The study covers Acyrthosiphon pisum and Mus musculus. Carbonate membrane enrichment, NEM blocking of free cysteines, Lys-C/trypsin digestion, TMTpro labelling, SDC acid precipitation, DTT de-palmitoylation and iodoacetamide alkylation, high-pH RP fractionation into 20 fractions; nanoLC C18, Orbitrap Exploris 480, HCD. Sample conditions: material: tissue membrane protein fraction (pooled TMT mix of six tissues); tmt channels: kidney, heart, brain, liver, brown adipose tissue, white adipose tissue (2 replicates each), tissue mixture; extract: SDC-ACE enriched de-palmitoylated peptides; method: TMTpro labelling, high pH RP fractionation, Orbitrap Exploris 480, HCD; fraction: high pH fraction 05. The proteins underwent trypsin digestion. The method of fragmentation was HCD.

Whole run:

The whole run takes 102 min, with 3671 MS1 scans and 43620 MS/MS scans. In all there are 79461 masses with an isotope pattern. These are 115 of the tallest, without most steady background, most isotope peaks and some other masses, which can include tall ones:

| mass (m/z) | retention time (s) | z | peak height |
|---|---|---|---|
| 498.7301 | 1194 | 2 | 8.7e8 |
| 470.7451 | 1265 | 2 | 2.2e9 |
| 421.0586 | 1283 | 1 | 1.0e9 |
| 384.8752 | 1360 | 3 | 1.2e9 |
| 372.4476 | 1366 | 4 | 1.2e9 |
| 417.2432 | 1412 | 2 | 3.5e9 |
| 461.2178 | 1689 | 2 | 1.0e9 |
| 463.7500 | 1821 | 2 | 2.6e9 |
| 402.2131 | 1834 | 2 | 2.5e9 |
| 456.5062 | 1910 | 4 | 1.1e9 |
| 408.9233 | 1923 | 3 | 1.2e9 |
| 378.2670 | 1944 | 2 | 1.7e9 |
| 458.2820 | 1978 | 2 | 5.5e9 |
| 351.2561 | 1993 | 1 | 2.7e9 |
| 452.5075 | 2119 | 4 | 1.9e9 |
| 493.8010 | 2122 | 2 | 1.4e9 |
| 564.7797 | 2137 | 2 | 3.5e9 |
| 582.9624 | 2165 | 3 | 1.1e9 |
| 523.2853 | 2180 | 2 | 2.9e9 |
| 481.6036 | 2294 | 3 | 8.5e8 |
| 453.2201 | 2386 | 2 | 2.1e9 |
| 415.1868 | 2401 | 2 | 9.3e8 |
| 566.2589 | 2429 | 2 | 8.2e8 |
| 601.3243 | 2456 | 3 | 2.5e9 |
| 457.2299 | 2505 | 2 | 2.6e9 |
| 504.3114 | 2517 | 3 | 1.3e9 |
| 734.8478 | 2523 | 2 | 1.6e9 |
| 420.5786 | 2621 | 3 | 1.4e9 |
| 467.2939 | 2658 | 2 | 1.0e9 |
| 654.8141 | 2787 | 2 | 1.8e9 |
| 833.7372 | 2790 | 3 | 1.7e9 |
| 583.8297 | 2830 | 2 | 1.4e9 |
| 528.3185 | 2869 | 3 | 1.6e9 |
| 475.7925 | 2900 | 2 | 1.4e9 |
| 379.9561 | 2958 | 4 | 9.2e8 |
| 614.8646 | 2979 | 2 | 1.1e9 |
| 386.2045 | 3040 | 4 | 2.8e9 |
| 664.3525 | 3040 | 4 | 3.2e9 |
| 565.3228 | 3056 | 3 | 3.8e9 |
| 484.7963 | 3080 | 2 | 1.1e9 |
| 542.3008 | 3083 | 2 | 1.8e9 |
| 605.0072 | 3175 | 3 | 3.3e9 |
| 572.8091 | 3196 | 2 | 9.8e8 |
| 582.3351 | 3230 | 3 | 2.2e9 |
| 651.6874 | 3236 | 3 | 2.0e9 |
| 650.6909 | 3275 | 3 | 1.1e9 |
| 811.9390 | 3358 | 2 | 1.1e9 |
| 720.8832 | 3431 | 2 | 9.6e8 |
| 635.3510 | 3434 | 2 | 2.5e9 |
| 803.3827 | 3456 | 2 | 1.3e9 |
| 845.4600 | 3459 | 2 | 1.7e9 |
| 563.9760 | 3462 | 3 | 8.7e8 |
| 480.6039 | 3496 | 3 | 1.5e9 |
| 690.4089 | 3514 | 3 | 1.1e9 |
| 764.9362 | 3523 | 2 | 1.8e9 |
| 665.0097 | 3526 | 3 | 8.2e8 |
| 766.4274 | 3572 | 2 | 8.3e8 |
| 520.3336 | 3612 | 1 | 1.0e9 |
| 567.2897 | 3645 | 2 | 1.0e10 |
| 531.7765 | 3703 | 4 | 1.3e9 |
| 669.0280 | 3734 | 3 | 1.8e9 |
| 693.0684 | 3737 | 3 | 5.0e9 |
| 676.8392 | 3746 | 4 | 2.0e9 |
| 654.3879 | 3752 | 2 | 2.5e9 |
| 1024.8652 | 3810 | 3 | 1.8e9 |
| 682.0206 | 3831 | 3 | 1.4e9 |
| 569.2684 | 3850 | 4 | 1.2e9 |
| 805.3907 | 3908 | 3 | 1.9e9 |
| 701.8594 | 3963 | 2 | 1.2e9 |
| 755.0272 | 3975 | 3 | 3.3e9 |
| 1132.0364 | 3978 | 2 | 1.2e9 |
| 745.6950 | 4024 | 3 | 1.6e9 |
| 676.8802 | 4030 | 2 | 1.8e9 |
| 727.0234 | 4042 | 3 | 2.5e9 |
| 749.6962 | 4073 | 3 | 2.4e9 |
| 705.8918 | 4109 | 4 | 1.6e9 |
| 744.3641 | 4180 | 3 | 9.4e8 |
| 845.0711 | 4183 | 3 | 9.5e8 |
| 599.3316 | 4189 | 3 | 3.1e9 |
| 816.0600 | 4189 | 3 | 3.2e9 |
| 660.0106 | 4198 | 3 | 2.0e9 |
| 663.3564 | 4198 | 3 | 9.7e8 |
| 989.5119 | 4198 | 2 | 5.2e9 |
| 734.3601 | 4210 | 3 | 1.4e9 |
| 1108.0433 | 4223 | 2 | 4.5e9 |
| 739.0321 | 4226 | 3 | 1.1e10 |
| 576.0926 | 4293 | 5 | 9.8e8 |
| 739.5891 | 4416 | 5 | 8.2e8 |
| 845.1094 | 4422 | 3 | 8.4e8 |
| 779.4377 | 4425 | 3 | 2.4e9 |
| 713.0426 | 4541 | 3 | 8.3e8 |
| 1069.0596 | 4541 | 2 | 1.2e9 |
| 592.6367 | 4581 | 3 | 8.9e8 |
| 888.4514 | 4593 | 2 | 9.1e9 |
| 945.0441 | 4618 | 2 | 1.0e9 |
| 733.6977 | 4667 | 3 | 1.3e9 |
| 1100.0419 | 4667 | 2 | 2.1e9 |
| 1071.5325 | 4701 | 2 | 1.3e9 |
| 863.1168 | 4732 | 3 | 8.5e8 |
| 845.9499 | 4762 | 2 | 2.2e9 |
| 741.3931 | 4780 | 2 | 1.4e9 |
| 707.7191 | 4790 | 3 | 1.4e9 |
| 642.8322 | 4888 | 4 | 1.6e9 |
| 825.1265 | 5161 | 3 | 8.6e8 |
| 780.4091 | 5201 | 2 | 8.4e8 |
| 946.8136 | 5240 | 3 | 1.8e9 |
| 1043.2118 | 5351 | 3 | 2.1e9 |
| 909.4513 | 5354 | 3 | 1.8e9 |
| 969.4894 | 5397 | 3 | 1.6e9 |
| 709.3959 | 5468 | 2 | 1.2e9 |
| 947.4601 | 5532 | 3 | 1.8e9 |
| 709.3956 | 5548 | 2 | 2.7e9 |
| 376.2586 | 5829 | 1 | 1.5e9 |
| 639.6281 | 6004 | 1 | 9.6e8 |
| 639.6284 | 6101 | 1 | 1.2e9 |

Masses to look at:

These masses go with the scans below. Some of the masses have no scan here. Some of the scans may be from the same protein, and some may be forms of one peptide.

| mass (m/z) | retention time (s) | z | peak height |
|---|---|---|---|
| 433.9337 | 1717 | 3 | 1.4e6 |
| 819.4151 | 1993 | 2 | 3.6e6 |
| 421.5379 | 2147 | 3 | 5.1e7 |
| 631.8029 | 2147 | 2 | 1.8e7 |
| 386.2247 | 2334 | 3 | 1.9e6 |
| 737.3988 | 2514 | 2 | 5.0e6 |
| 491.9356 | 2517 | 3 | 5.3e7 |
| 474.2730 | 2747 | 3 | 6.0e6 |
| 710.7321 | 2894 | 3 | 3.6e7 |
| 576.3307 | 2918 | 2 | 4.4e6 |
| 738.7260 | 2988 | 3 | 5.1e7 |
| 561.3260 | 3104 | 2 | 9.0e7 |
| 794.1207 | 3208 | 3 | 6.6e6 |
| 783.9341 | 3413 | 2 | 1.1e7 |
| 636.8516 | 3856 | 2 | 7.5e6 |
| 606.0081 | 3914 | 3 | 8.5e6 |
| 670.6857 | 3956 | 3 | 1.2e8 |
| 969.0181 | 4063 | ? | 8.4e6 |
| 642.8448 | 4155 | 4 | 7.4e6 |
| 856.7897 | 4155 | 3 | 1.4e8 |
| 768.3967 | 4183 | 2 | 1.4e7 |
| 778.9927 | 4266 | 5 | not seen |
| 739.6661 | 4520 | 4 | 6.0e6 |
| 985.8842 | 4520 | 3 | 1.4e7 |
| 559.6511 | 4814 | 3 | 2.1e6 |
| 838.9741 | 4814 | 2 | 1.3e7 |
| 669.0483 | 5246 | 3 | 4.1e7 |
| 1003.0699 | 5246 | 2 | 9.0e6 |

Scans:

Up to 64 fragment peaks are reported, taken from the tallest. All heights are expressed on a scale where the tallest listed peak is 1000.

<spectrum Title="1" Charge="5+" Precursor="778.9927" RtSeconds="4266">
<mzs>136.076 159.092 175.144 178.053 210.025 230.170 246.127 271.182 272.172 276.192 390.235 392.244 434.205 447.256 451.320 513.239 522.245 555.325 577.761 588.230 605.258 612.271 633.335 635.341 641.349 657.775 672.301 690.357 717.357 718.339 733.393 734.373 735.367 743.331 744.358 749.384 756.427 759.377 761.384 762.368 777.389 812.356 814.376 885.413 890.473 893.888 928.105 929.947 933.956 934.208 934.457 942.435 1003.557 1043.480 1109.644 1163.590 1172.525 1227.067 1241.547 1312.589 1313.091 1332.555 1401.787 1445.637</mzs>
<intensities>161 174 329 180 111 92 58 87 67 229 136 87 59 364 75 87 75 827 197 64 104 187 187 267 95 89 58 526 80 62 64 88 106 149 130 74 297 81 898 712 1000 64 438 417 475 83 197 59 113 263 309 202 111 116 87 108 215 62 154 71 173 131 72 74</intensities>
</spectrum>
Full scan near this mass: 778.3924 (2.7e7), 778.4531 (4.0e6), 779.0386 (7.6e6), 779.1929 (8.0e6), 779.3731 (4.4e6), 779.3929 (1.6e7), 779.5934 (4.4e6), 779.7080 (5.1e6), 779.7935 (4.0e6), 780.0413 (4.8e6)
Peak annotations: y2 at 272.172; y4^2+ at 271.182; y6^2+ at 392.244; y9 at 1109.644; y9^2+ at 555.325; y11^2+ at 641.349; b10^2+ at 812.356; b11^2+ at 893.888; b17^3+ at 928.105; b7-NH3^2+ at 612.271; immonium Y at 136.076
Leading candidate: [+304.2071]-MTEEEC[+57.0215]RGYYYIYK[+304.2071]DGDPTQIELRPR
Estimated probability: 0.90
Source protein: Voltage-dependent L-type calcium channel subunit alpha-1S (Cacna1s, Q02789)

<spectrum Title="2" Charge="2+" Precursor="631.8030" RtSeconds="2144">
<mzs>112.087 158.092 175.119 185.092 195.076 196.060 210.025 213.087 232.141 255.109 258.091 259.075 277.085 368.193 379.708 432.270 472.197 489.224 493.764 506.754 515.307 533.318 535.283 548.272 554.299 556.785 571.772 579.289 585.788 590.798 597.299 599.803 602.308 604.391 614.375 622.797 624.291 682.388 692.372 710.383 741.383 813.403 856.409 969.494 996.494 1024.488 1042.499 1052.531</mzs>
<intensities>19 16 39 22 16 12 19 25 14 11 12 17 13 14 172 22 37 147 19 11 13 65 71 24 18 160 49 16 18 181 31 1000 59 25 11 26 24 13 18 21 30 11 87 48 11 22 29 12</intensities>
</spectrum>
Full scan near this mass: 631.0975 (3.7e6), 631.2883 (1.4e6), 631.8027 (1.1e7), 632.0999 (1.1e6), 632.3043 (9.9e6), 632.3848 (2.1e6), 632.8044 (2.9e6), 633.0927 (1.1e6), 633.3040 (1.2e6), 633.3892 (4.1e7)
Peak annotations: y1 at 175.119; y2 at 232.141; y4 at 489.224; y5 at 602.308; y6^2+ at 379.708; y8^2+ at 493.764; b2 at 277.085; y1-NH3 at 158.092; y4-NH3 at 472.197; y6-NH3 at 741.383; y7-NH3 at 856.409; y8-NH3 at 969.494; b2-CH4SO at 213.087; b2-H2O at 259.075; b5-CH4SO at 597.299; b6-CH4SO at 710.383; b9-CH4SO at 1024.488; p-CH4SO^2+ at 599.803; p-H2O^2+ at 622.797; immonium R-NH3 at 112.087
Leading candidate: EM[+15.9949]IDRIPC[+57.0215]GR
Estimated probability: 0.99
Source protein: 2,4-dienoyl-CoA reductase [(3E)-enoyl-CoA-producing], mitochondrial (Decr1, Q9CQ62)

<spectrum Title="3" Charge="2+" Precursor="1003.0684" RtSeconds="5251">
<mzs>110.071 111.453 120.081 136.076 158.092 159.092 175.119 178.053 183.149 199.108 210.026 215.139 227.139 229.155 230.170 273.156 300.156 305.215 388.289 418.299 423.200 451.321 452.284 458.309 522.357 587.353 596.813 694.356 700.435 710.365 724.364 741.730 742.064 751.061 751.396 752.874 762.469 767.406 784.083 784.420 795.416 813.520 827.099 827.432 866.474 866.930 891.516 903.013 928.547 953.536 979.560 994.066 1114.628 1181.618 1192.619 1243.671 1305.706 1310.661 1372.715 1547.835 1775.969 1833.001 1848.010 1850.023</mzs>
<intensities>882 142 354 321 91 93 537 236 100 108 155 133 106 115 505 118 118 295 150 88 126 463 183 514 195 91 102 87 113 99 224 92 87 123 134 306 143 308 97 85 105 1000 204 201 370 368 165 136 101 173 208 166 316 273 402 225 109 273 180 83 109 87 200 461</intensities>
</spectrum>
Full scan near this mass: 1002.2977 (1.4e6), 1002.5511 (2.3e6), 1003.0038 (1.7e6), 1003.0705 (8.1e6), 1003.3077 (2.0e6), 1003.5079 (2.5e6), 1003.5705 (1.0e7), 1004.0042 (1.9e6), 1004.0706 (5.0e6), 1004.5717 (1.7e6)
Peak annotations: y1 at 175.119; y4 at 458.309; y5 at 587.353; y6 at 700.435; y7 at 813.520; y8 at 928.547; y9 at 1114.628; y10 at 1243.671; y11 at 1372.715; y12^2+ at 903.013; y13^2+ at 953.536; b4 at 762.469; b5 at 891.516; b7 at 1192.619; b7^2+ at 596.813; b8 at 1305.706; b10 at 1547.835; y1-NH3 at 158.092; p-H2O^2+ at 994.066; int IEG at 300.156; immonium W at 159.092; whole tag at 305.215
Leading candidate: VTK[+304.2071]EEWDIIEGLIR
Estimated probability: 0.99
Source protein: 2,4-dienoyl-CoA reductase [(3E)-enoyl-CoA-producing], mitochondrial (Decr1, Q9CQ62)

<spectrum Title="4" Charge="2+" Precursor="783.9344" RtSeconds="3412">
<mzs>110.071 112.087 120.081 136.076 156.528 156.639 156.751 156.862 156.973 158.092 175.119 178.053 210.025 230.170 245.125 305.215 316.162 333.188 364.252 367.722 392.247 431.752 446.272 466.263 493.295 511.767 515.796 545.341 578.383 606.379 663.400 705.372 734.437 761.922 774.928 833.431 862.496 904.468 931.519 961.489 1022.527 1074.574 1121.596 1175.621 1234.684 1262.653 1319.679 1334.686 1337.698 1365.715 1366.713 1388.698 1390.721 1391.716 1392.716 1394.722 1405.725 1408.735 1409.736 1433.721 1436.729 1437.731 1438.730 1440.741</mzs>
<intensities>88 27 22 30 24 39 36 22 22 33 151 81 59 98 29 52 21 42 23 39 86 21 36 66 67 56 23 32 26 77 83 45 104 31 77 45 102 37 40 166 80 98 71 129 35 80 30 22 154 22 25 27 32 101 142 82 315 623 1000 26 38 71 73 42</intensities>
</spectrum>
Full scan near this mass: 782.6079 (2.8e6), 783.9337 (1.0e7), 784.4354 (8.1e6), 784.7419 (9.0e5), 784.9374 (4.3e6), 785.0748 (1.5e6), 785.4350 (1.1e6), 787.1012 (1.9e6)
Peak annotations: y1 at 175.119; y3 at 333.188; y4 at 446.272; y5 at 545.341; y6 at 705.372; y7 at 833.431; y8 at 904.468; y9 at 961.489; y10 at 1074.574; y11 at 1175.621; b1 at 392.247; b2 at 493.295; b3 at 606.379; b4 at 663.400; b5 at 734.437; b6 at 862.496; b7 at 1022.527; b8 at 1121.596; b9 at 1234.684; y1-NH3 at 158.092; y2-NH3 at 245.125; y3-NH3 at 316.162; a1 at 364.252; a3 at 578.383; p-H2O^2+ at 774.928; immonium R-NH3 at 112.087; whole tag at 305.215
Leading candidate: [+304.2071]-STLGAQC[+57.0215]VIASR
Estimated probability: 0.99
Source protein: 2,4-dienoyl-CoA reductase [(3E)-enoyl-CoA-producing], mitochondrial (Decr1, Q9CQ62)

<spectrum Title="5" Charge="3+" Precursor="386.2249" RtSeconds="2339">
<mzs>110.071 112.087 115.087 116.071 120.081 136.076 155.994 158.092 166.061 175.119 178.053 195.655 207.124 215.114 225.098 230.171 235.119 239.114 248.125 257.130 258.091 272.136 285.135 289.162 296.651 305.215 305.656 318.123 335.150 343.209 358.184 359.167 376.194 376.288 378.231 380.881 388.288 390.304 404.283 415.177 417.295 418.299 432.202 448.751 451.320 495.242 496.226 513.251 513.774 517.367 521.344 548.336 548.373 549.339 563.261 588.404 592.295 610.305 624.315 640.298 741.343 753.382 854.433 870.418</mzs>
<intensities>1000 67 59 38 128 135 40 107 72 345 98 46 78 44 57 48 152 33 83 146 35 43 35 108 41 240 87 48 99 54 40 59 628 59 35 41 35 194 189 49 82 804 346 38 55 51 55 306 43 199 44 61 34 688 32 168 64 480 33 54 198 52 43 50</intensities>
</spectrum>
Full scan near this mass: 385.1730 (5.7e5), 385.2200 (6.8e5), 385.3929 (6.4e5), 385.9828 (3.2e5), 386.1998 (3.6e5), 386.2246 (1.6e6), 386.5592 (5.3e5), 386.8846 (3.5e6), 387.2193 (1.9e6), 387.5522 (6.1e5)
Peak annotations: y1 at 175.119; y2 at 335.150; y3 at 432.202; y4^2+ at 285.135; y5 at 640.298; y6 at 753.382; b1 at 404.283; b2 at 517.367; b3 at 588.404; y1-NH3 at 158.092; y2-NH3 at 318.123; y3-NH3 at 415.177; a1 at 376.288; immonium H at 110.071; immonium R-NH3 at 112.087; whole tag at 305.215
Leading candidate: [+304.2071]-VLAHPC[+57.0215]R
Estimated probability: 0.99
Source protein: Receptor-type tyrosine-protein phosphatase T (Ptprt, Q99M80)
Probable co-eluting peptide: [+304.2071]-IMPHSGGR, charge 3, m/z 386.88; its peaks: y3 at 289.162; y4 at 376.194; y5 at 513.251; b2 at 549.339; y6 at 610.305; y7 at 741.343

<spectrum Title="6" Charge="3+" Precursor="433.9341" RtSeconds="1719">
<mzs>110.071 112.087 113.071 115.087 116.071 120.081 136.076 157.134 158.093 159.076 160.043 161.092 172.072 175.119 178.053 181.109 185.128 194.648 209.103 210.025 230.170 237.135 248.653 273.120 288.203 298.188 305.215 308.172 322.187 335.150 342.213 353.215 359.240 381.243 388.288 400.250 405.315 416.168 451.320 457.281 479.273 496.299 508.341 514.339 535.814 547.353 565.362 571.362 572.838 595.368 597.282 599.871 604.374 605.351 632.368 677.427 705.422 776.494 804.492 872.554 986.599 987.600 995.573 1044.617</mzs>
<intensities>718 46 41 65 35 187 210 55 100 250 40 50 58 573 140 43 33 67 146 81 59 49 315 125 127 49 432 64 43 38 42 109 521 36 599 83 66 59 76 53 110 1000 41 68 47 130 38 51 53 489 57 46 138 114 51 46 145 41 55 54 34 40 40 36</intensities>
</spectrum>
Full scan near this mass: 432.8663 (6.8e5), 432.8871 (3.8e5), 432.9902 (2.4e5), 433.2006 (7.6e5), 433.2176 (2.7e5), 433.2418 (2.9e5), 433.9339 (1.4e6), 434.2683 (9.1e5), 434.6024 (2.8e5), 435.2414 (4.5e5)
Peak annotations: y1 at 175.119; y2 at 288.203; y3 at 359.240; y4 at 496.299; y4^2+ at 248.653; y5 at 595.368; y5^2+ at 298.188; y6^2+ at 514.339; y7^2+ at 571.362; y7^3+ at 381.243; y8^2+ at 599.871; y8^3+ at 400.250; b2 at 159.076; b3 at 273.120; b4 at 705.422; b4^2+ at 353.215; b5 at 804.492; y1-NH3 at 158.093; y3-NH3 at 342.213; y4-NH3 at 479.273; a4 at 677.427; a5 at 776.494; int AI-CO at 157.134; int GN at 172.072; int HA-CO at 181.109; int AI at 185.128; int HA at 209.103; int VH at 237.135; int VHA at 308.172; int HAI at 322.187; int NK[+304.2071] at 547.353; int GNK[+304.2071] at 604.374; immonium H at 110.071; immonium R-NH3 at 112.087; whole tag at 305.215
Leading candidate: TGNK[+304.2071]VHAIR
Estimated probability: 0.99
Source protein: 2,4-dienoyl-CoA reductase [(3E)-enoyl-CoA-producing], mitochondrial (Decr1, Q9CQ62)

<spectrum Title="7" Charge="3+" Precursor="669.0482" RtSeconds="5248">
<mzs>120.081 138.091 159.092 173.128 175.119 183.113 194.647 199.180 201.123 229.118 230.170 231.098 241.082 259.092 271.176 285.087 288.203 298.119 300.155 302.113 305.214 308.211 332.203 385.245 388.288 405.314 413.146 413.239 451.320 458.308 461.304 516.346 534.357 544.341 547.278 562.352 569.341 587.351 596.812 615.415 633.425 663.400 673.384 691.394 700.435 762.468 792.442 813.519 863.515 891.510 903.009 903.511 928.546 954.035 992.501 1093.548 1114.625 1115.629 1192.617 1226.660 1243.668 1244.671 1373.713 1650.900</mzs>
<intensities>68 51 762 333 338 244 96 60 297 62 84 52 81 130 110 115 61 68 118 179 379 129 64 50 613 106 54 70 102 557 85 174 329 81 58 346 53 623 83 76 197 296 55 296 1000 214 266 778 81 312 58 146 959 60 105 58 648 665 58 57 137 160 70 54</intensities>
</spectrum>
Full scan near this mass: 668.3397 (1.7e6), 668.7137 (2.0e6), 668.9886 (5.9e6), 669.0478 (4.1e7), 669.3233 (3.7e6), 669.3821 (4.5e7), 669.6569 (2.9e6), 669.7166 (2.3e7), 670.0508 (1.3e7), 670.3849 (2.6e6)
Same neutral mass as scan 3, at another charge and at about the same time. The peaks in common include that scan's y4, y5, y6, y7, y8, y9, y10 and y12^2+.
Peak annotations: y1 at 175.119; y2 at 288.203; y4 at 458.308; y5 at 587.351; y6 at 700.435; y7 at 813.519; y8 at 928.546; y9 at 1114.625; y10 at 1243.668; y12^2+ at 903.009; b2 at 201.123; b3 at 633.425; b4 at 762.468; b5 at 891.510; b7 at 1192.617; b7^2+ at 596.812; y2-NH3 at 271.176; y5-H2O at 569.341; b2-H2O at 183.113; b3-H2O at 615.415; b3-H2O^2+ at 308.211; a2 at 173.128; a5 at 863.515; int DI at 229.118; int EE-CO at 231.098; int EE-H2O at 241.082; int EE at 259.092; int IEG at 300.155; int WD at 302.113; int IIEG at 413.239; int TK[+304.2071]-H2O at 516.346; int TK[+304.2071] at 534.357; int K[+304.2071]E-H2O at 544.341; int K[+304.2071]E at 562.352; int TK[+304.2071]E at 663.400; int K[+304.2071]EE-H2O at 673.384; int K[+304.2071]EE at 691.394; int TK[+304.2071]EE at 792.442; immonium W at 159.092; whole tag at 305.214; y9 iso1 at 1115.629; y10 iso1 at 1244.671
Leading candidate: VTK[+304.2071]EEWDIIEGLIR
Estimated probability: 0.99
Source protein: 2,4-dienoyl-CoA reductase [(3E)-enoyl-CoA-producing], mitochondrial (Decr1, Q9CQ62)

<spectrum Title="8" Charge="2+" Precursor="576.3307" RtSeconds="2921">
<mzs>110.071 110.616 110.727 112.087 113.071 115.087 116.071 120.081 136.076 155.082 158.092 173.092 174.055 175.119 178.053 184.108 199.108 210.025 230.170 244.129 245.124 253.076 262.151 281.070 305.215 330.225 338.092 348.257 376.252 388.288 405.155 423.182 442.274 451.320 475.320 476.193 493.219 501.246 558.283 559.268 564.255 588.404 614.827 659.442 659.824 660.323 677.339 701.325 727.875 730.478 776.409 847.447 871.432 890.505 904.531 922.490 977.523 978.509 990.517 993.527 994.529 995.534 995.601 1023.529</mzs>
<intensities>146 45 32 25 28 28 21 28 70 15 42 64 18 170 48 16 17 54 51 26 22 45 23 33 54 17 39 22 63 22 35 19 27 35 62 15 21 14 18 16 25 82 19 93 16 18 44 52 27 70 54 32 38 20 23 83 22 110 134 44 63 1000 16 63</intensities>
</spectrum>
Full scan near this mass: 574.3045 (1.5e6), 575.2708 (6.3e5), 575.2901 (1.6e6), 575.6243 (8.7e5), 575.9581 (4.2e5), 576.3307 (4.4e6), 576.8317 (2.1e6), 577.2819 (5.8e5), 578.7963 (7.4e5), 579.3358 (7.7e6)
Peak annotations: y1 at 175.119; y2 at 262.151; y4 at 493.219; y5 at 564.255; y6 at 677.339; y7 at 776.409; b1 at 376.252; b2 at 475.320; b3 at 588.404; b4 at 659.442; b5 at 730.478; b6 at 890.505; y1-NH3 at 158.092; y2-NH3 at 245.124; y3-NH3 at 405.155; y4-NH3 at 476.193; a1 at 348.257; immonium R-NH3 at 112.087; whole tag at 305.215
Leading candidate: [+304.2071]-AVLAAC[+57.0215]SR
Estimated probability: 0.99
Source protein: Ectoderm-neural cortex protein 1 (Enc1, O35709)

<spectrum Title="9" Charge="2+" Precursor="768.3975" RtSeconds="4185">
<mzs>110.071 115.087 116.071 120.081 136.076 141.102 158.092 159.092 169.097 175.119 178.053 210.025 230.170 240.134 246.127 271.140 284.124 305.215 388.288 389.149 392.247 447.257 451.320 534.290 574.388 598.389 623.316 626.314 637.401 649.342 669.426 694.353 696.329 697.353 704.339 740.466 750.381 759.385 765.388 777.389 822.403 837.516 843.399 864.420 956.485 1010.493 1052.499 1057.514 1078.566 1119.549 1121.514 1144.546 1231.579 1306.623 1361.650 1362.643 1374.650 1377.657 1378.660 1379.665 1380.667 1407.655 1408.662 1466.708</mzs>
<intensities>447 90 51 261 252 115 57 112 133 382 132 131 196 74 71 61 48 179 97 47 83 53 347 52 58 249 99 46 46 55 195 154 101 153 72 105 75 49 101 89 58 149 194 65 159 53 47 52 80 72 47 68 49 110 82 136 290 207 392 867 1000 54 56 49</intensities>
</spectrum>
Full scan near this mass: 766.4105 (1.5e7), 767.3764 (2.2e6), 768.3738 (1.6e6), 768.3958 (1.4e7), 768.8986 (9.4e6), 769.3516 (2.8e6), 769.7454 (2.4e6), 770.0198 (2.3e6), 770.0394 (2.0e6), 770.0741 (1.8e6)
Peak annotations: y1 at 175.119; y8 at 1057.514; y9 at 1144.546; b1 at 392.247; b4 at 696.329; b5 at 843.399; b6 at 956.485; b7 at 1119.549; y1-NH3 at 158.092; p-H2O^2+ at 759.385; immonium F at 120.081; immonium Y at 136.076; whole tag at 305.215
Leading candidate: [+304.2071]-SSGC[+57.0215]FLYLER
Estimated probability: 0.99
Source protein: Ankyrin repeat domain 50 (Ankrd50, F7BE84)

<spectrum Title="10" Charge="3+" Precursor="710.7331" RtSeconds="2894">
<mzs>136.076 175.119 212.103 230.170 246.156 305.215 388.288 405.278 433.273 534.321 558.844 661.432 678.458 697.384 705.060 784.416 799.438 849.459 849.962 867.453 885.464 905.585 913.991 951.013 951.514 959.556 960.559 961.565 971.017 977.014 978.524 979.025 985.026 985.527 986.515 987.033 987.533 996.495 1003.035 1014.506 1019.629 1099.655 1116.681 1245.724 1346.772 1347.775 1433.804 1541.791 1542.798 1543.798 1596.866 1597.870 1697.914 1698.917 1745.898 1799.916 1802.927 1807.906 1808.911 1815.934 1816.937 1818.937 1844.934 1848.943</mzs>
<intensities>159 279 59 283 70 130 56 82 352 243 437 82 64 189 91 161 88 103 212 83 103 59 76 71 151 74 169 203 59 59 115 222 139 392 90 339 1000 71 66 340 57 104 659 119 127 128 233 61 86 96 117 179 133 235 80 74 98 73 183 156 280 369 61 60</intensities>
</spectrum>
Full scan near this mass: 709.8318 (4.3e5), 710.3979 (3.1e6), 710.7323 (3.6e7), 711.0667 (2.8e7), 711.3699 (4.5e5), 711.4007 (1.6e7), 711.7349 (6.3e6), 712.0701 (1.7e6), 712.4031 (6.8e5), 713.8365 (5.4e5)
Peak annotations: y1 at 175.119; y2 at 246.156; y3 at 678.458; y5 at 905.585; y6 at 1019.629; y7 at 1116.681; y7^2+ at 558.844; y8 at 1245.724; y9 at 1346.772; y10 at 1433.804; y11 at 1596.866; y12 at 1697.914; y12^2+ at 849.459; b1 at 433.273; b2 at 534.321; b3 at 697.384; b4 at 784.416; b5 at 885.464; b6 at 1014.506; y3-NH3 at 661.432; y7-NH3 at 1099.655; b5-H2O at 867.453; b6-H2O at 996.495; a1 at 405.278; a6 at 986.515; p-NH3^3+ at 705.060; int PN at 212.103; immonium Y at 136.076; whole tag at 305.215; y9 iso1 at 1347.775; y11 iso1 at 1597.870; y12 iso1 at 1698.917
Leading candidate: [+304.2071]-QTYSTEPNNLK[+304.2071]AR
Estimated probability: 0.99
Source protein: Large ribosomal subunit protein eL28 (Rpl28, P41105)

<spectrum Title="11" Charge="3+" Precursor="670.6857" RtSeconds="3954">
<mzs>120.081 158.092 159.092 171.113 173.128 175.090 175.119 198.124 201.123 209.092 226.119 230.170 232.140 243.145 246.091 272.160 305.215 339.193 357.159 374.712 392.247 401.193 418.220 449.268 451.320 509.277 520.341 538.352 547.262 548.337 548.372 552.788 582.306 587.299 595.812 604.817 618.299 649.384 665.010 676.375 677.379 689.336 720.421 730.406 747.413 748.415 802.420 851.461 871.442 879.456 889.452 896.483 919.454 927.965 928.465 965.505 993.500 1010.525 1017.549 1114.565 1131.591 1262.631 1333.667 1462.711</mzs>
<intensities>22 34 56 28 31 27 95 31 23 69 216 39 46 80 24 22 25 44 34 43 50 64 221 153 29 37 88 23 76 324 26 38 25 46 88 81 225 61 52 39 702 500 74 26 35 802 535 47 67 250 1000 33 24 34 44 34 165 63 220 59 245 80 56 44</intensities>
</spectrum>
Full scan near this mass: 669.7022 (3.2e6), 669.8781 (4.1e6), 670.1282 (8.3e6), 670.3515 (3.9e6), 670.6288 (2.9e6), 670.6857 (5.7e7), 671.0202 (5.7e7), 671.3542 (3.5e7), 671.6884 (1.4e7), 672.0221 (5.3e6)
Peak annotations: y1 at 175.119; y2 at 232.140; y3 at 418.220; y4 at 547.262; y5 at 618.299; y6 at 689.336; y7 at 802.420; y8 at 889.452; b9^2+ at 604.817; y1-NH3 at 158.092; y3-NH3 at 401.193; y8-H2O at 871.442; b3-H2O at 226.119; b8-NH3^2+ at 552.788; b9-H2O^2+ at 595.812; p-NH3^3+ at 665.010; int SL-CO at 173.128; int SL at 201.123; int MN at 246.091; int SLA at 272.160; int K[+304.2071]S at 520.341; immonium W at 159.092; whole tag at 305.215
Leading candidate: SGVEAMNK[+304.2071]SLAAEWGR
Estimated probability: 0.99
Source protein: 2,4-dienoyl-CoA reductase [(3E)-enoyl-CoA-producing], mitochondrial (Decr1, Q9CQ62)

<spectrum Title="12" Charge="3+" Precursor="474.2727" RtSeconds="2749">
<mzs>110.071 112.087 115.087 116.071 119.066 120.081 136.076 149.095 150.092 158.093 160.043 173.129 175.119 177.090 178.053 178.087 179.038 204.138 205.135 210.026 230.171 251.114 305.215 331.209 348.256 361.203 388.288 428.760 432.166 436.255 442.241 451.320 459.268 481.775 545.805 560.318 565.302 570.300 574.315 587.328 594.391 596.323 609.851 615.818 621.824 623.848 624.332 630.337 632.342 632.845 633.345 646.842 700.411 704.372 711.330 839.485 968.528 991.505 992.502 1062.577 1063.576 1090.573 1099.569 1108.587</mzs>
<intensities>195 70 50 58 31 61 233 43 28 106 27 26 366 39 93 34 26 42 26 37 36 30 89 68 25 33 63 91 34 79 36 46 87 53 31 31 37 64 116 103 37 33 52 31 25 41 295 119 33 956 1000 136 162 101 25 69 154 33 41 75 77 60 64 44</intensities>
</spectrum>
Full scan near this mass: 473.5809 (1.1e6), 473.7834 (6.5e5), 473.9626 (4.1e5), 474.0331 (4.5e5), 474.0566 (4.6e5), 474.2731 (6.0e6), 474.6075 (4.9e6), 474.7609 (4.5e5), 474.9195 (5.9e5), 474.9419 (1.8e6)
Peak annotations: y1 at 175.119; y3 at 331.209; y4 at 459.268; y5 at 587.328; y6 at 700.411; y7^2+ at 428.760; b1 at 436.255; b2 at 565.302; b3^2+ at 361.203; b5^2+ at 481.775; b6^2+ at 545.805; b7^2+ at 574.315; b8^2+ at 623.848; y1-NH3 at 158.093; y4-NH3 at 442.241; y5-NH3 at 570.300; y7-NH3 at 839.485; y8-NH3 at 968.528; b3-NH3 at 704.372; immonium R-NH3 at 112.087; whole tag at 305.215
Leading candidate: [+304.2071]-MERLQQGVR
Estimated probability: 0.99
Source protein: Excitatory amino acid transporter 1 (Slc1a3, P56564)

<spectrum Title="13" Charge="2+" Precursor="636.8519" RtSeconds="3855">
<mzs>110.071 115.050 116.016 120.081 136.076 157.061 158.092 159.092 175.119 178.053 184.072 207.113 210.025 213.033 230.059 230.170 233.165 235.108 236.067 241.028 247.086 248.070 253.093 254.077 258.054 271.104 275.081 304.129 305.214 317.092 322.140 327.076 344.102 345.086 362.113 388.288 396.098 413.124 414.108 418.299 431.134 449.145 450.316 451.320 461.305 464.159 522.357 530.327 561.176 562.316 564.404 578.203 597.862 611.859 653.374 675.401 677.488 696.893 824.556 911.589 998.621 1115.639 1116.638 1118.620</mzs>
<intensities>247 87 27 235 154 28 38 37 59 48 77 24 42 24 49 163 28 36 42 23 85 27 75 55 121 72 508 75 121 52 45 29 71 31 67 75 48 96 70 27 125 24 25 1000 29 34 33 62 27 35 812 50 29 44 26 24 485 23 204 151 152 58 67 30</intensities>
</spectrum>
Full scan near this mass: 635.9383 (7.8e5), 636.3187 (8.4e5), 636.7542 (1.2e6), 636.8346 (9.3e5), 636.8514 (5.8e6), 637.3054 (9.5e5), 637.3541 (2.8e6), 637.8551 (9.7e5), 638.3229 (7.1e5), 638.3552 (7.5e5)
Peak annotations: y1 at 451.320; y2 at 564.404; y3 at 677.488; y4 at 824.556; y5 at 911.589; y6 at 998.621; b2 at 275.081; b3 at 362.113; b4 at 449.145; b2-NH3 at 258.054; b3-H2O at 344.102; b3-NH3 at 345.086; b4-H2O at 431.134; b5-H2O at 578.203; a2 at 247.086; int SF-CO at 207.113; int C[+57.0215]S-H2O at 230.059; int SF at 235.108; int C[+57.0215]S at 248.070; int SSF-H2O at 304.129; int SSF at 322.140; immonium F at 120.081; whole tag at 305.214
Leading candidate: NC[+57.0215]SSFLIK[+304.2071]
Estimated probability: 0.99
Source protein: Large ribosomal subunit protein eL28 (Rpl28, P41105)

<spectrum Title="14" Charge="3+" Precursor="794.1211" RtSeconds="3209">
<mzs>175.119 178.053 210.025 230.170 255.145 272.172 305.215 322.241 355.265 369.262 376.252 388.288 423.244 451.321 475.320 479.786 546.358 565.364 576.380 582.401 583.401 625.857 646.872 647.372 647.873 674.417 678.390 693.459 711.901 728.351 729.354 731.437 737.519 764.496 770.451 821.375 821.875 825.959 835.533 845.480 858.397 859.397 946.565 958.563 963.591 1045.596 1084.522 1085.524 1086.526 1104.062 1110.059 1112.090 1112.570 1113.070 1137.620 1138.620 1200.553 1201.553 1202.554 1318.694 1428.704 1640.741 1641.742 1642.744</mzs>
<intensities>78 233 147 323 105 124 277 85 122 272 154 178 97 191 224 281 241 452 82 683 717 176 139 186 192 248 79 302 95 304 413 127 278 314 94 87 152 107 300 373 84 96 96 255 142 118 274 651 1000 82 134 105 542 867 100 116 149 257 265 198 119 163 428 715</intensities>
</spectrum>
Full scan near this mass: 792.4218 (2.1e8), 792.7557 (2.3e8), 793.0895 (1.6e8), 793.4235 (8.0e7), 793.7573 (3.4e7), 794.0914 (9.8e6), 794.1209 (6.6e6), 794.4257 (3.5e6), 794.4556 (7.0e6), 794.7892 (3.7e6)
Peak annotations: y1 at 451.321; y7 at 1045.596; b1 at 376.252; whole tag at 305.215
Leading candidate: [+304.2071]-AAPM[+15.9949]LVARFGHGSAELK[+304.2071] isolated at M+1
Estimated probability: 0.60
Runners-up: [+304.2071]-LQANGDSLVDRQSQLK[+304.2071] (confidence 0.05)
Source protein: Ectoderm-neural cortex protein 1 (Enc1, O35709), if the peptide is right

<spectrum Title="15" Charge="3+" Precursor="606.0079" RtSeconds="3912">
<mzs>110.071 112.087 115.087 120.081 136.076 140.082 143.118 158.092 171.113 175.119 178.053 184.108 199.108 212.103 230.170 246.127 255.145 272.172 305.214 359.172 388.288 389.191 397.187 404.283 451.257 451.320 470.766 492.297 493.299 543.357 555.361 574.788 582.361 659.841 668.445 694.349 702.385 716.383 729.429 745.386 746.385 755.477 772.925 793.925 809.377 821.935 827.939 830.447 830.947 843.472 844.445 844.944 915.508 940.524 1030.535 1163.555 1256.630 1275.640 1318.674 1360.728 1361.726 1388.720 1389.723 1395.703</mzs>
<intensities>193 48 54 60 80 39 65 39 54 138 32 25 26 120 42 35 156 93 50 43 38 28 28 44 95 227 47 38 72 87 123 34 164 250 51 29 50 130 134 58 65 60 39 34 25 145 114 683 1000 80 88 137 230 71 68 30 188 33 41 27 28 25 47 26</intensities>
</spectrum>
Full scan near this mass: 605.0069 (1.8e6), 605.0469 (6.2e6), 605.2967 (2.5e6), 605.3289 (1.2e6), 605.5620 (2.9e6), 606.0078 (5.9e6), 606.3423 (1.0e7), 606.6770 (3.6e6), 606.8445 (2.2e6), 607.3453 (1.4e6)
Peak annotations: y1 at 175.119; y2 at 272.172; y5 at 555.361; y6 at 668.445; y7 at 755.477; y8 at 915.508; y9 at 1030.535; y11 at 1256.630; b1 at 404.283; b5^2+ at 451.257; b7^2+ at 574.788; b9 at 1318.674; b9^2+ at 659.841; b10^2+ at 716.383; b11^2+ at 772.925; y1-NH3 at 158.092; y2-NH3 at 255.145; y12-NH3 at 1395.703; b2-NH3 at 543.357; immonium R-NH3 at 112.087; whole tag at 305.214
Leading candidate: [+304.2071]-VRPEDC[+57.0215]SIGLLPR
Estimated probability: 0.99
Source protein: Receptor-type tyrosine-protein phosphatase T (Ptprt, Q99M80)

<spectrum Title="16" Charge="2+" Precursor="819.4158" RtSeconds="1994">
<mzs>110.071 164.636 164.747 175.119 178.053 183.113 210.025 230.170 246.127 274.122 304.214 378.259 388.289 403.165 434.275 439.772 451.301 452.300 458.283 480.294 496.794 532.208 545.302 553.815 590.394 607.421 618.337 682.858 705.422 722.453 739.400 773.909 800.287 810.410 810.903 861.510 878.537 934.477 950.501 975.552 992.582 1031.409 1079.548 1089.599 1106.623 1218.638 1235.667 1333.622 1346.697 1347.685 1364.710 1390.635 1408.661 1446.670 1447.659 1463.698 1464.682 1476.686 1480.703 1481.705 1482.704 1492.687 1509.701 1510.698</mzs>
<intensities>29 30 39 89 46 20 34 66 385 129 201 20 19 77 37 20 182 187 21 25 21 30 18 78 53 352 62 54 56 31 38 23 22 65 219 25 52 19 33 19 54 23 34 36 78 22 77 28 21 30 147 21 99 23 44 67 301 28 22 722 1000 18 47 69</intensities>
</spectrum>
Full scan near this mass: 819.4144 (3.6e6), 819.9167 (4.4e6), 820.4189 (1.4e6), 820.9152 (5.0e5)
Peak annotations: y1 at 175.119; y2 at 607.421; y3 at 722.453; y5 at 878.537; y5^2+ at 439.772; y6 at 992.582; y6^2+ at 496.794; y7 at 1106.623; y7^2+ at 553.815; y8 at 1235.667; y8^2+ at 618.337; y9 at 1364.710; y9^2+ at 682.858; y10^2+ at 739.400; b2 at 274.122; b3 at 403.165; b4 at 532.208; b9 at 1031.409; y2-NH3 at 590.394; y3-NH3 at 705.422; y5-NH3 at 861.510; y6-NH3 at 975.552; y7-NH3 at 1089.599; y7-NH3^2+ at 545.302; y8-NH3 at 1218.638; y9-H2O at 1346.697; y9-NH3 at 1347.685; b7-NH3 at 800.287; a2 at 246.127; p-H2O^2+ at 810.410; p-NH3^2+ at 810.903
Leading candidate: C[+57.0215]LEENNGVDK[+304.2071]R
Estimated probability: 0.50
Runners-up: C[+57.0215]IEENNGVDK[+304.2071]R (confidence 0.50)
Source protein: Excitatory amino acid transporter 1 (Slc1a3, P56564) (or a close relative)

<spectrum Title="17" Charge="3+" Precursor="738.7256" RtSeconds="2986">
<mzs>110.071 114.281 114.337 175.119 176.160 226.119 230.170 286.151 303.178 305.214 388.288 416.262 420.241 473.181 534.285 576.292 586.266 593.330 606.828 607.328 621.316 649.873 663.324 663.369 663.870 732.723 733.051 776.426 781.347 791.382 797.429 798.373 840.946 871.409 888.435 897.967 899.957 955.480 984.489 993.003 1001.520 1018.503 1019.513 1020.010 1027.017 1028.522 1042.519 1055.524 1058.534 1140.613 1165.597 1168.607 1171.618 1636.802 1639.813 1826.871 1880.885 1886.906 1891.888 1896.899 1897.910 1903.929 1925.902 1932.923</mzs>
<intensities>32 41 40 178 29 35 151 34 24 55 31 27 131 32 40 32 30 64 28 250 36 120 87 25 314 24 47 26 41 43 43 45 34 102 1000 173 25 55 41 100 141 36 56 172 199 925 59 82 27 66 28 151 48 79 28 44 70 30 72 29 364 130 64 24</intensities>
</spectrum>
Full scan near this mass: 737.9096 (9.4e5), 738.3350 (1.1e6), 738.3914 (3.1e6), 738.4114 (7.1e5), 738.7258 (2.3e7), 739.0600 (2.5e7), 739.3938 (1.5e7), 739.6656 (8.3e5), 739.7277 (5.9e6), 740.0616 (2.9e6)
Peak annotations: y1 at 175.119; y2 at 303.178; y3 at 416.262; y4 at 576.292; y5 at 663.324; y6 at 791.382; y7 at 888.435; y8 at 1001.520; y10^2+ at 797.429; y11^2+ at 840.946; y12^2+ at 897.967; b1 at 420.241; b2 at 534.285; b3 at 621.316; b4 at 781.347; b5^2+ at 607.328; b6^2+ at 663.870; b8^2+ at 776.426; b10^2+ at 899.957; y2-NH3 at 286.151; y7-NH3 at 871.409; y8-NH3 at 984.489; p-H2O^3+ at 732.723; p-NH3^3+ at 733.051; int PQ at 226.119; int PQSC[+57.0215] at 473.181; int PQSC[+57.0215]I at 586.266; whole tag at 305.214
Leading candidate: [+304.2071]-DNSC[+57.0215]K[+304.2071]IPQSC[+57.0215]IQR
Estimated probability: 0.99
Source protein: Neutral amino acid transporter B(0) (Slc1a5, P51912)

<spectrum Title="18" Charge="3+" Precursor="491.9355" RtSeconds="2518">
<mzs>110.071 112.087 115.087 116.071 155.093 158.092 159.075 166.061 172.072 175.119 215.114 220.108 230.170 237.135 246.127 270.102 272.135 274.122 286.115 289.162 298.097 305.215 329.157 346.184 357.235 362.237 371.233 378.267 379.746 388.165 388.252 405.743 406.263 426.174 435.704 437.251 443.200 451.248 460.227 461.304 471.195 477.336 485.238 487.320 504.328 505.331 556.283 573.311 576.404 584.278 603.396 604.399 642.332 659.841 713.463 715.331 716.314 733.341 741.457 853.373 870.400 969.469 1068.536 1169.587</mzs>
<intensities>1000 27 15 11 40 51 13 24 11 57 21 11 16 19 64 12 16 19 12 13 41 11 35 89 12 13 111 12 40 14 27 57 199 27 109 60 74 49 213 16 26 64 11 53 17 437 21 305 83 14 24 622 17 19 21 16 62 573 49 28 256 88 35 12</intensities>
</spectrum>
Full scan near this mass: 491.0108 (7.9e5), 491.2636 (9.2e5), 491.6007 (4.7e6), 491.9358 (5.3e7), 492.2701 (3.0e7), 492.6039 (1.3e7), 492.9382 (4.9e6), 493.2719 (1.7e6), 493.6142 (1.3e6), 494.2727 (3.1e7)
Peak annotations: y1 at 175.119; y3 at 289.162; y4 at 346.184; y5 at 460.227; y6 at 573.311; y7 at 733.341; y8 at 870.400; y8^2+ at 435.704; y9 at 969.469; y9^2+ at 485.238; y10 at 1068.536; b1 at 406.263; b2 at 505.331; b3 at 604.399; b4 at 741.457; b4^2+ at 371.233; b5^2+ at 451.248; y1-NH3 at 158.092; y2-NH3 at 215.114; y3-NH3 at 272.135; y4-NH3 at 329.157; y5-NH3 at 443.200; y6-NH3 at 556.283; y7-NH3 at 716.314; y8-NH3 at 853.373; b2-H2O at 487.320; a1 at 378.267; a2 at 477.336; a3 at 576.404; a4 at 713.463; int NG at 172.072; int VH at 237.135; int C[+57.0215]L-CO at 246.127; int HC[+57.0215]-CO at 270.102; int C[+57.0215]L at 274.122; int NGGG at 286.115; int HC[+57.0215] at 298.097; int C[+57.0215]LN at 388.165; immonium H at 110.071; immonium R-NH3 at 112.087; whole tag at 305.215
Leading candidate: [+304.2071]-TVVHC[+57.0215]LNGGGR
Estimated probability: 0.99
Source protein: Receptor-type tyrosine-protein phosphatase T (Ptprt, Q99M80) (or a close relative)

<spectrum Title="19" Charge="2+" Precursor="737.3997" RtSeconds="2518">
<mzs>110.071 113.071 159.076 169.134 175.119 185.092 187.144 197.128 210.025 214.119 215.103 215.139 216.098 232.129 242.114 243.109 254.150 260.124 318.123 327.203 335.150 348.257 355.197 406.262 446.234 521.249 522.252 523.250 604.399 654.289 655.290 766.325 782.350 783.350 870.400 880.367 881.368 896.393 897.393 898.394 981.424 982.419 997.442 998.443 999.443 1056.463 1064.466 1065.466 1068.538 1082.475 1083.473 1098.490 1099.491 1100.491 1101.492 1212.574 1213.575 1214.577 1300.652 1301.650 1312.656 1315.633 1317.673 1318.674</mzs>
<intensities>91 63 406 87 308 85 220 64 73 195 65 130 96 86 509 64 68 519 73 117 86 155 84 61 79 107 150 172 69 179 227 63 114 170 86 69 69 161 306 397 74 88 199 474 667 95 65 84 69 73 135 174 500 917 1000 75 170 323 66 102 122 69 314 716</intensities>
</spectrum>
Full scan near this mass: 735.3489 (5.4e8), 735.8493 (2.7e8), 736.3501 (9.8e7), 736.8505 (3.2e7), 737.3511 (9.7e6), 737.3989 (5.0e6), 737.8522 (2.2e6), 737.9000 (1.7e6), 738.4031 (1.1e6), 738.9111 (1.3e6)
Same neutral mass as scan 18, in a different charge state and at about the same time. The peaks in common include that scan's b1, b3, y1, y8 and y10.
Peak annotations: y1 at 175.119; y8 at 870.400; y10 at 1068.538; b1 at 406.262; b3 at 604.399; immonium H at 110.071
Leading candidate: [+304.2071]-TVVHC[+57.0215]LNGGGR
Estimated probability: 0.90
Source protein: Receptor-type tyrosine-protein phosphatase T (Ptprt, Q99M80) (or a close relative)

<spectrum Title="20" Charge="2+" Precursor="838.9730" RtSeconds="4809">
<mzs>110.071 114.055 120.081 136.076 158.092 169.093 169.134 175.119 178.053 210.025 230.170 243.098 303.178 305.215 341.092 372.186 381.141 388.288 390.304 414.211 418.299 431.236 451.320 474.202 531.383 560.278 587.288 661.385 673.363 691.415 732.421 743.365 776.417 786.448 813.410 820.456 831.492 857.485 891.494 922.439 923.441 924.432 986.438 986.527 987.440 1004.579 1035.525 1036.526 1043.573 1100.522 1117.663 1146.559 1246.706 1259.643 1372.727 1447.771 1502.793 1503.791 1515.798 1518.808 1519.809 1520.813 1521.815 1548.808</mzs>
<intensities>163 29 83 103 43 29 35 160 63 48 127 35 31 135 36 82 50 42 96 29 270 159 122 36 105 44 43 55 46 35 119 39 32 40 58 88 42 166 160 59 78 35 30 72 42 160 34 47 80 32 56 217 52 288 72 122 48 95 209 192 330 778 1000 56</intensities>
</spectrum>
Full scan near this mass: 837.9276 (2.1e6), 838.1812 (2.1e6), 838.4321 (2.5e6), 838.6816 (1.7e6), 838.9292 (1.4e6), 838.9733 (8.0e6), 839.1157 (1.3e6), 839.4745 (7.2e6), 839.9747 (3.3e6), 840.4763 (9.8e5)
Peak annotations: y1 at 175.119; y3 at 303.178; y4 at 431.236; y5 at 560.278; y6 at 673.363; y7 at 786.448; y8 at 857.485; y9 at 986.527; y10 at 1146.559; y11 at 1259.643; b1 at 418.299; b2 at 531.383; b3 at 691.415; b4 at 820.456; b5 at 891.494; b6 at 1004.579; b7 at 1117.663; b8 at 1246.706; y1-NH3 at 158.092; y4-NH3 at 414.211; a1 at 390.304; int IC[+57.0215]EA at 474.202; whole tag at 305.215
Leading candidate: [+304.2071]-LIC[+57.0215]EALIEQGAR
Estimated probability: 0.99
Source protein: Ankyrin repeat domain 50 (Ankrd50, F7BE84)

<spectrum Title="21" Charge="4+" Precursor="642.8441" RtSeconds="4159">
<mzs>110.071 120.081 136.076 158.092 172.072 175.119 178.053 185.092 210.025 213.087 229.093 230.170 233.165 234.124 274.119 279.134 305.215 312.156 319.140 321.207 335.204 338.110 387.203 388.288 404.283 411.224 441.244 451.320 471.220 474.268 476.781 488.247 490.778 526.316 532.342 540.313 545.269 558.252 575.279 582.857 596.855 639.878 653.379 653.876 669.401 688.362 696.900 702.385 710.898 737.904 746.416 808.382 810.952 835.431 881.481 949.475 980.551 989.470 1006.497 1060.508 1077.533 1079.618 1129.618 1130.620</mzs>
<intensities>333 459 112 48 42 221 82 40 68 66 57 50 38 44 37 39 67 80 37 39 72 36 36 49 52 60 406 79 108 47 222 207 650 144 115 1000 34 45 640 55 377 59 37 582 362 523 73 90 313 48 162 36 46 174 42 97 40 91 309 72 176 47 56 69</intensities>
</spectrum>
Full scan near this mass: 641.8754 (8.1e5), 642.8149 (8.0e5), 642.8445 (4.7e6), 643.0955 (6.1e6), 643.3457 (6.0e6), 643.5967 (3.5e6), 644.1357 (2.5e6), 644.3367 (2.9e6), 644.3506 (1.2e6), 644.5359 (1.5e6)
Peak annotations: y1 at 175.119; y4 at 488.247; y5 at 575.279; y6 at 688.362; y7 at 835.431; y8 at 949.475; y9 at 1006.497; y10 at 1077.533; b1 at 404.283; b3 at 532.342; b4 at 669.401; b4^2+ at 335.204; b6 at 881.481; b6^2+ at 441.244; b7 at 980.551; b7^2+ at 490.778; b8 at 1079.618; b8^2+ at 540.313; b9^2+ at 596.855; b10^2+ at 653.876; b11^2+ at 710.898; b12^2+ at 746.416; y1-NH3 at 158.092; y4-NH3 at 471.220; y5-NH3 at 558.252; y9-NH3 at 989.470; y10-NH3 at 1060.508; b11-NH3^2+ at 702.385; b12-NH3^2+ at 737.904; int GN at 172.072; int SP at 185.092; int PD at 213.087; int NN at 229.093; int PDV at 312.156; int GNF at 319.140; int PDVV at 411.224; immonium H at 110.071; immonium F at 120.081; whole tag at 305.215
Leading candidate: [+304.2071]-VAGHPDVVINNAAGNFISPSER
Estimated probability: 0.99
Source protein: 2,4-dienoyl-CoA reductase [(3E)-enoyl-CoA-producing], mitochondrial (Decr1, Q9CQ62)

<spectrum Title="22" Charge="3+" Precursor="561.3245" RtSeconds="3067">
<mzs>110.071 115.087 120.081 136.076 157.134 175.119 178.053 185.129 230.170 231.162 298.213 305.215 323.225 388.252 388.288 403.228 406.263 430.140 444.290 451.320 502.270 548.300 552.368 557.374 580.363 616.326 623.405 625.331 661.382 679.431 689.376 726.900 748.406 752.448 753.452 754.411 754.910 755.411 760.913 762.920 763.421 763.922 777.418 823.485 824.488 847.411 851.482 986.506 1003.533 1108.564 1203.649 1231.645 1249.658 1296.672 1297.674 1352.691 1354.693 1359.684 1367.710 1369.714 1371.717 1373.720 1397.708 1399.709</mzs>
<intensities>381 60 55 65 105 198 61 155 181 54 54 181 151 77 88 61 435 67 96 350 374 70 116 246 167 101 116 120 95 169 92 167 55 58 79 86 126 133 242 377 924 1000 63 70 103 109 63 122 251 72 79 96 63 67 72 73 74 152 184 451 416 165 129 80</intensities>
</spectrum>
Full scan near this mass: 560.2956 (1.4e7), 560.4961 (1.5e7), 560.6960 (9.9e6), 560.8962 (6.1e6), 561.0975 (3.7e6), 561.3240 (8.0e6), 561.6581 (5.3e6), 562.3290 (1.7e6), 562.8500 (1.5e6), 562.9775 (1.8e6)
Peak annotations: y1 at 451.320; y2 at 580.363; y3 at 679.431; y5 at 851.482; y7 at 1108.564; b1^2+ at 231.162; b6 at 1003.533; b6^2+ at 502.270; b8 at 1231.645; b8^2+ at 616.326; b2-NH3 at 557.374; b6-NH3 at 986.506; a8 at 1203.649; int PC[+57.0215]GD at 430.140; whole tag at 305.215
Leading candidate: [+304.2071]-RLPC[+57.0215]GDVEK[+304.2071]
Estimated probability: 0.99
Source protein: Protein CLEC16A (Clec16a, Q80U30)

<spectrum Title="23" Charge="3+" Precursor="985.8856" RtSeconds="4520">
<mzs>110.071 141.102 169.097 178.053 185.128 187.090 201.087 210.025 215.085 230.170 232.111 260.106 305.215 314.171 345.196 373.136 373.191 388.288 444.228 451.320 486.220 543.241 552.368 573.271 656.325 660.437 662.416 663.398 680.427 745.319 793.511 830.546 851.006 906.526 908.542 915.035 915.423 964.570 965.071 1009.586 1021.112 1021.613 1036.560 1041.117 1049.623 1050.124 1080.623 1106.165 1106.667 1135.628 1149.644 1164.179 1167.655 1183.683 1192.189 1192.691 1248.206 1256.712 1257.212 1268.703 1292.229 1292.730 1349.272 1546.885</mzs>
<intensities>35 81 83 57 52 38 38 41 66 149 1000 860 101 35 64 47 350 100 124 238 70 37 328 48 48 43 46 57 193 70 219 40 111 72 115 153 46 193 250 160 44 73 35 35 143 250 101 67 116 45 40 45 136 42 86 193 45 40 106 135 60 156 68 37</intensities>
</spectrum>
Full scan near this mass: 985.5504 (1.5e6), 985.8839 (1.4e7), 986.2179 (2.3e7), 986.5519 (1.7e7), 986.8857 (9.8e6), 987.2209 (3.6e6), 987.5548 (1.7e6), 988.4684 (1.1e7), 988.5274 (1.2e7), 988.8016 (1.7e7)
Peak annotations: y1 at 451.320; y2 at 552.368; y3 at 680.427; y4 at 793.511; y5 at 908.542; y6 at 1009.586; y7 at 1080.623; y8 at 1167.655; y9 at 1268.703; y10^2+ at 851.006; y11^2+ at 915.035; y12^2+ at 964.570; y13^2+ at 1021.112; y14^2+ at 1049.623; y15^2+ at 1106.165; y17^2+ at 1192.189; y18^2+ at 1256.712; y19^2+ at 1292.229; b2 at 260.106; b3 at 373.191; b4 at 444.228; b5 at 573.271; b7 at 745.319; b9 at 915.423; y3-H2O at 662.416; y3-NH3 at 663.398; y8-H2O at 1149.644; y11-NH3^2+ at 906.526; y14-NH3^2+ at 1041.117; y17-NH3^2+ at 1183.683; y18-NH3^2+ at 1248.206; a2 at 232.111; a3 at 345.196; int IA at 185.128; int AE at 201.087; int IAE at 314.171; int AEGD at 373.136; int VQK[+304.2071] at 660.437; whole tag at 305.215; y12^2+ iso1 at 965.071; y13^2+ iso1 at 1021.613; y14^2+ iso1 at 1050.124; y15^2+ iso1 at 1106.667; y17^2+ iso1 at 1192.691; y18^2+ iso1 at 1257.212; y19^2+ iso1 at 1292.730
Leading candidate: C[+57.0215]VIAEGDLGIVQK[+304.2071]TSATDLQTK[+304.2071]
Estimated probability: 0.99
Source protein: 3'(2'),5'-bisphosphate nucleotidase 1 (Bpnt1, Q9Z0S1)

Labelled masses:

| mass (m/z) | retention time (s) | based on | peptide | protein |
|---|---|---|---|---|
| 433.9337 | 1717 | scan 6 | TGNK[+304.2071]VHAIR | Decr1 |
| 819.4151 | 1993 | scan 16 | C[+57.0215]LEENNGVDK[+304.2071]R (I or L uncertain) | Slc1a3 (or a close relative) |
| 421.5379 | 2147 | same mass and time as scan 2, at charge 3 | EM[+15.9949]IDRIPC[+57.0215]GR | Decr1 |
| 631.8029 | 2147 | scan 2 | EM[+15.9949]IDRIPC[+57.0215]GR | Decr1 |
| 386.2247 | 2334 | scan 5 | [+304.2071]-VLAHPC[+57.0215]R | Ptprt |
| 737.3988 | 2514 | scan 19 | [+304.2071]-TVVHC[+57.0215]LNGGGR | Ptprt (or a close relative) |
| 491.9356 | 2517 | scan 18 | [+304.2071]-TVVHC[+57.0215]LNGGGR | Ptprt (or a close relative) |
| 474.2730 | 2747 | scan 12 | [+304.2071]-MERLQQGVR | Slc1a3 |
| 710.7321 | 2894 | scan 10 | [+304.2071]-QTYSTEPNNLK[+304.2071]AR | Rpl28 |
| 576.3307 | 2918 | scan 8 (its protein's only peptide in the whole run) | [+304.2071]-AVLAAC[+57.0215]SR | Enc1 (rests on one peptide) |
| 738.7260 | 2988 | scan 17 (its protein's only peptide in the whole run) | [+304.2071]-DNSC[+57.0215]K[+304.2071]IPQSC[+57.0215]IQR | Slc1a5 (rests on one peptide) |
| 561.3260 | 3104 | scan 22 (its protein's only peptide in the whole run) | [+304.2071]-RLPC[+57.0215]GDVEK[+304.2071] | Clec16a (rests on one peptide) |
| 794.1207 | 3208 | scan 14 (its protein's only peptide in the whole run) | [+304.2071]-AAPM[+15.9949]LVARFGHGSAELK[+304.2071] isolated at M+1 (uncertain) | Enc1, if the peptide is right (rests on one peptide) |
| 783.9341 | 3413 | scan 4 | [+304.2071]-STLGAQC[+57.0215]VIASR | Decr1 |
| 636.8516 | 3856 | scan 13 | NC[+57.0215]SSFLIK[+304.2071] | Rpl28 |
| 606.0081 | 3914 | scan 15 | [+304.2071]-VRPEDC[+57.0215]SIGLLPR | Ptprt |
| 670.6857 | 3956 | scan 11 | SGVEAMNK[+304.2071]SLAAEWGR | Decr1 |
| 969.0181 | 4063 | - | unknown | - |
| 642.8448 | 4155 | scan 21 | [+304.2071]-VAGHPDVVINNAAGNFISPSER | Decr1 |
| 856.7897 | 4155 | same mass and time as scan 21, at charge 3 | [+304.2071]-VAGHPDVVINNAAGNFISPSER | Decr1 |
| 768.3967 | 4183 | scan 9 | [+304.2071]-SSGC[+57.0215]FLYLER | Ankrd50 |
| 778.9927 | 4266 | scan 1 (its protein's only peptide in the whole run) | [+304.2071]-MTEEEC[+57.0215]RGYYYIYK[+304.2071]DGDPTQIELRPR | Cacna1s (rests on one peptide) |
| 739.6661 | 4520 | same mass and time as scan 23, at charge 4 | C[+57.0215]VIAEGDLGIVQK[+304.2071]TSATDLQTK[+304.2071] | Bpnt1 |
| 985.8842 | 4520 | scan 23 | C[+57.0215]VIAEGDLGIVQK[+304.2071]TSATDLQTK[+304.2071] | Bpnt1 |
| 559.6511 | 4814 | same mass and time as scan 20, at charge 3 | [+304.2071]-LIC[+57.0215]EALIEQGAR | Ankrd50 |
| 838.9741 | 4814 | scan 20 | [+304.2071]-LIC[+57.0215]EALIEQGAR | Ankrd50 |
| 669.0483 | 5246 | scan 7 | VTK[+304.2071]EEWDIIEGLIR | Decr1 |
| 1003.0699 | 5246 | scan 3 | VTK[+304.2071]EEWDIIEGLIR | Decr1 |

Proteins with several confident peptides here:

- Scans 2, 3, 4, 6, 7, 11 and 21: 6 peptides of 2,4-dienoyl-CoA reductase [(3E)-enoyl-CoA-producing], mitochondrial (Decr1, Q9CQ62). These scans cover residues 80-91, 107-115, 134-155, 215-230, 261-270 and 317-330 of its 335 residues.
- Scans 5, 15, 18 and 19: 3 peptides of Receptor-type tyrosine-protein phosphatase T (Ptprt, Q99M80). These scans cover residues 188-194, 1202-1214 and 1387-1397 of its 1454 residues. 1 of the peptides could also come from a close relative.
- Scans 9 and 20: 2 peptides of Ankyrin repeat domain 50 (Ankrd50, F7BE84). These scans cover residues 262-271 and 824-835 of its 1390 residues.
- Scans 10 and 13: 2 peptides of Large ribosomal subunit protein eL28 (Rpl28, P41105). These scans cover residues 12-19 and 23-35 of its 137 residues.
- Scans 12 and 16: 2 peptides of Excitatory amino acid transporter 1 (Slc1a3, P56564). These scans cover residues 15-23 and 375-385 of its 543 residues. 1 of the peptides could also come from a close relative.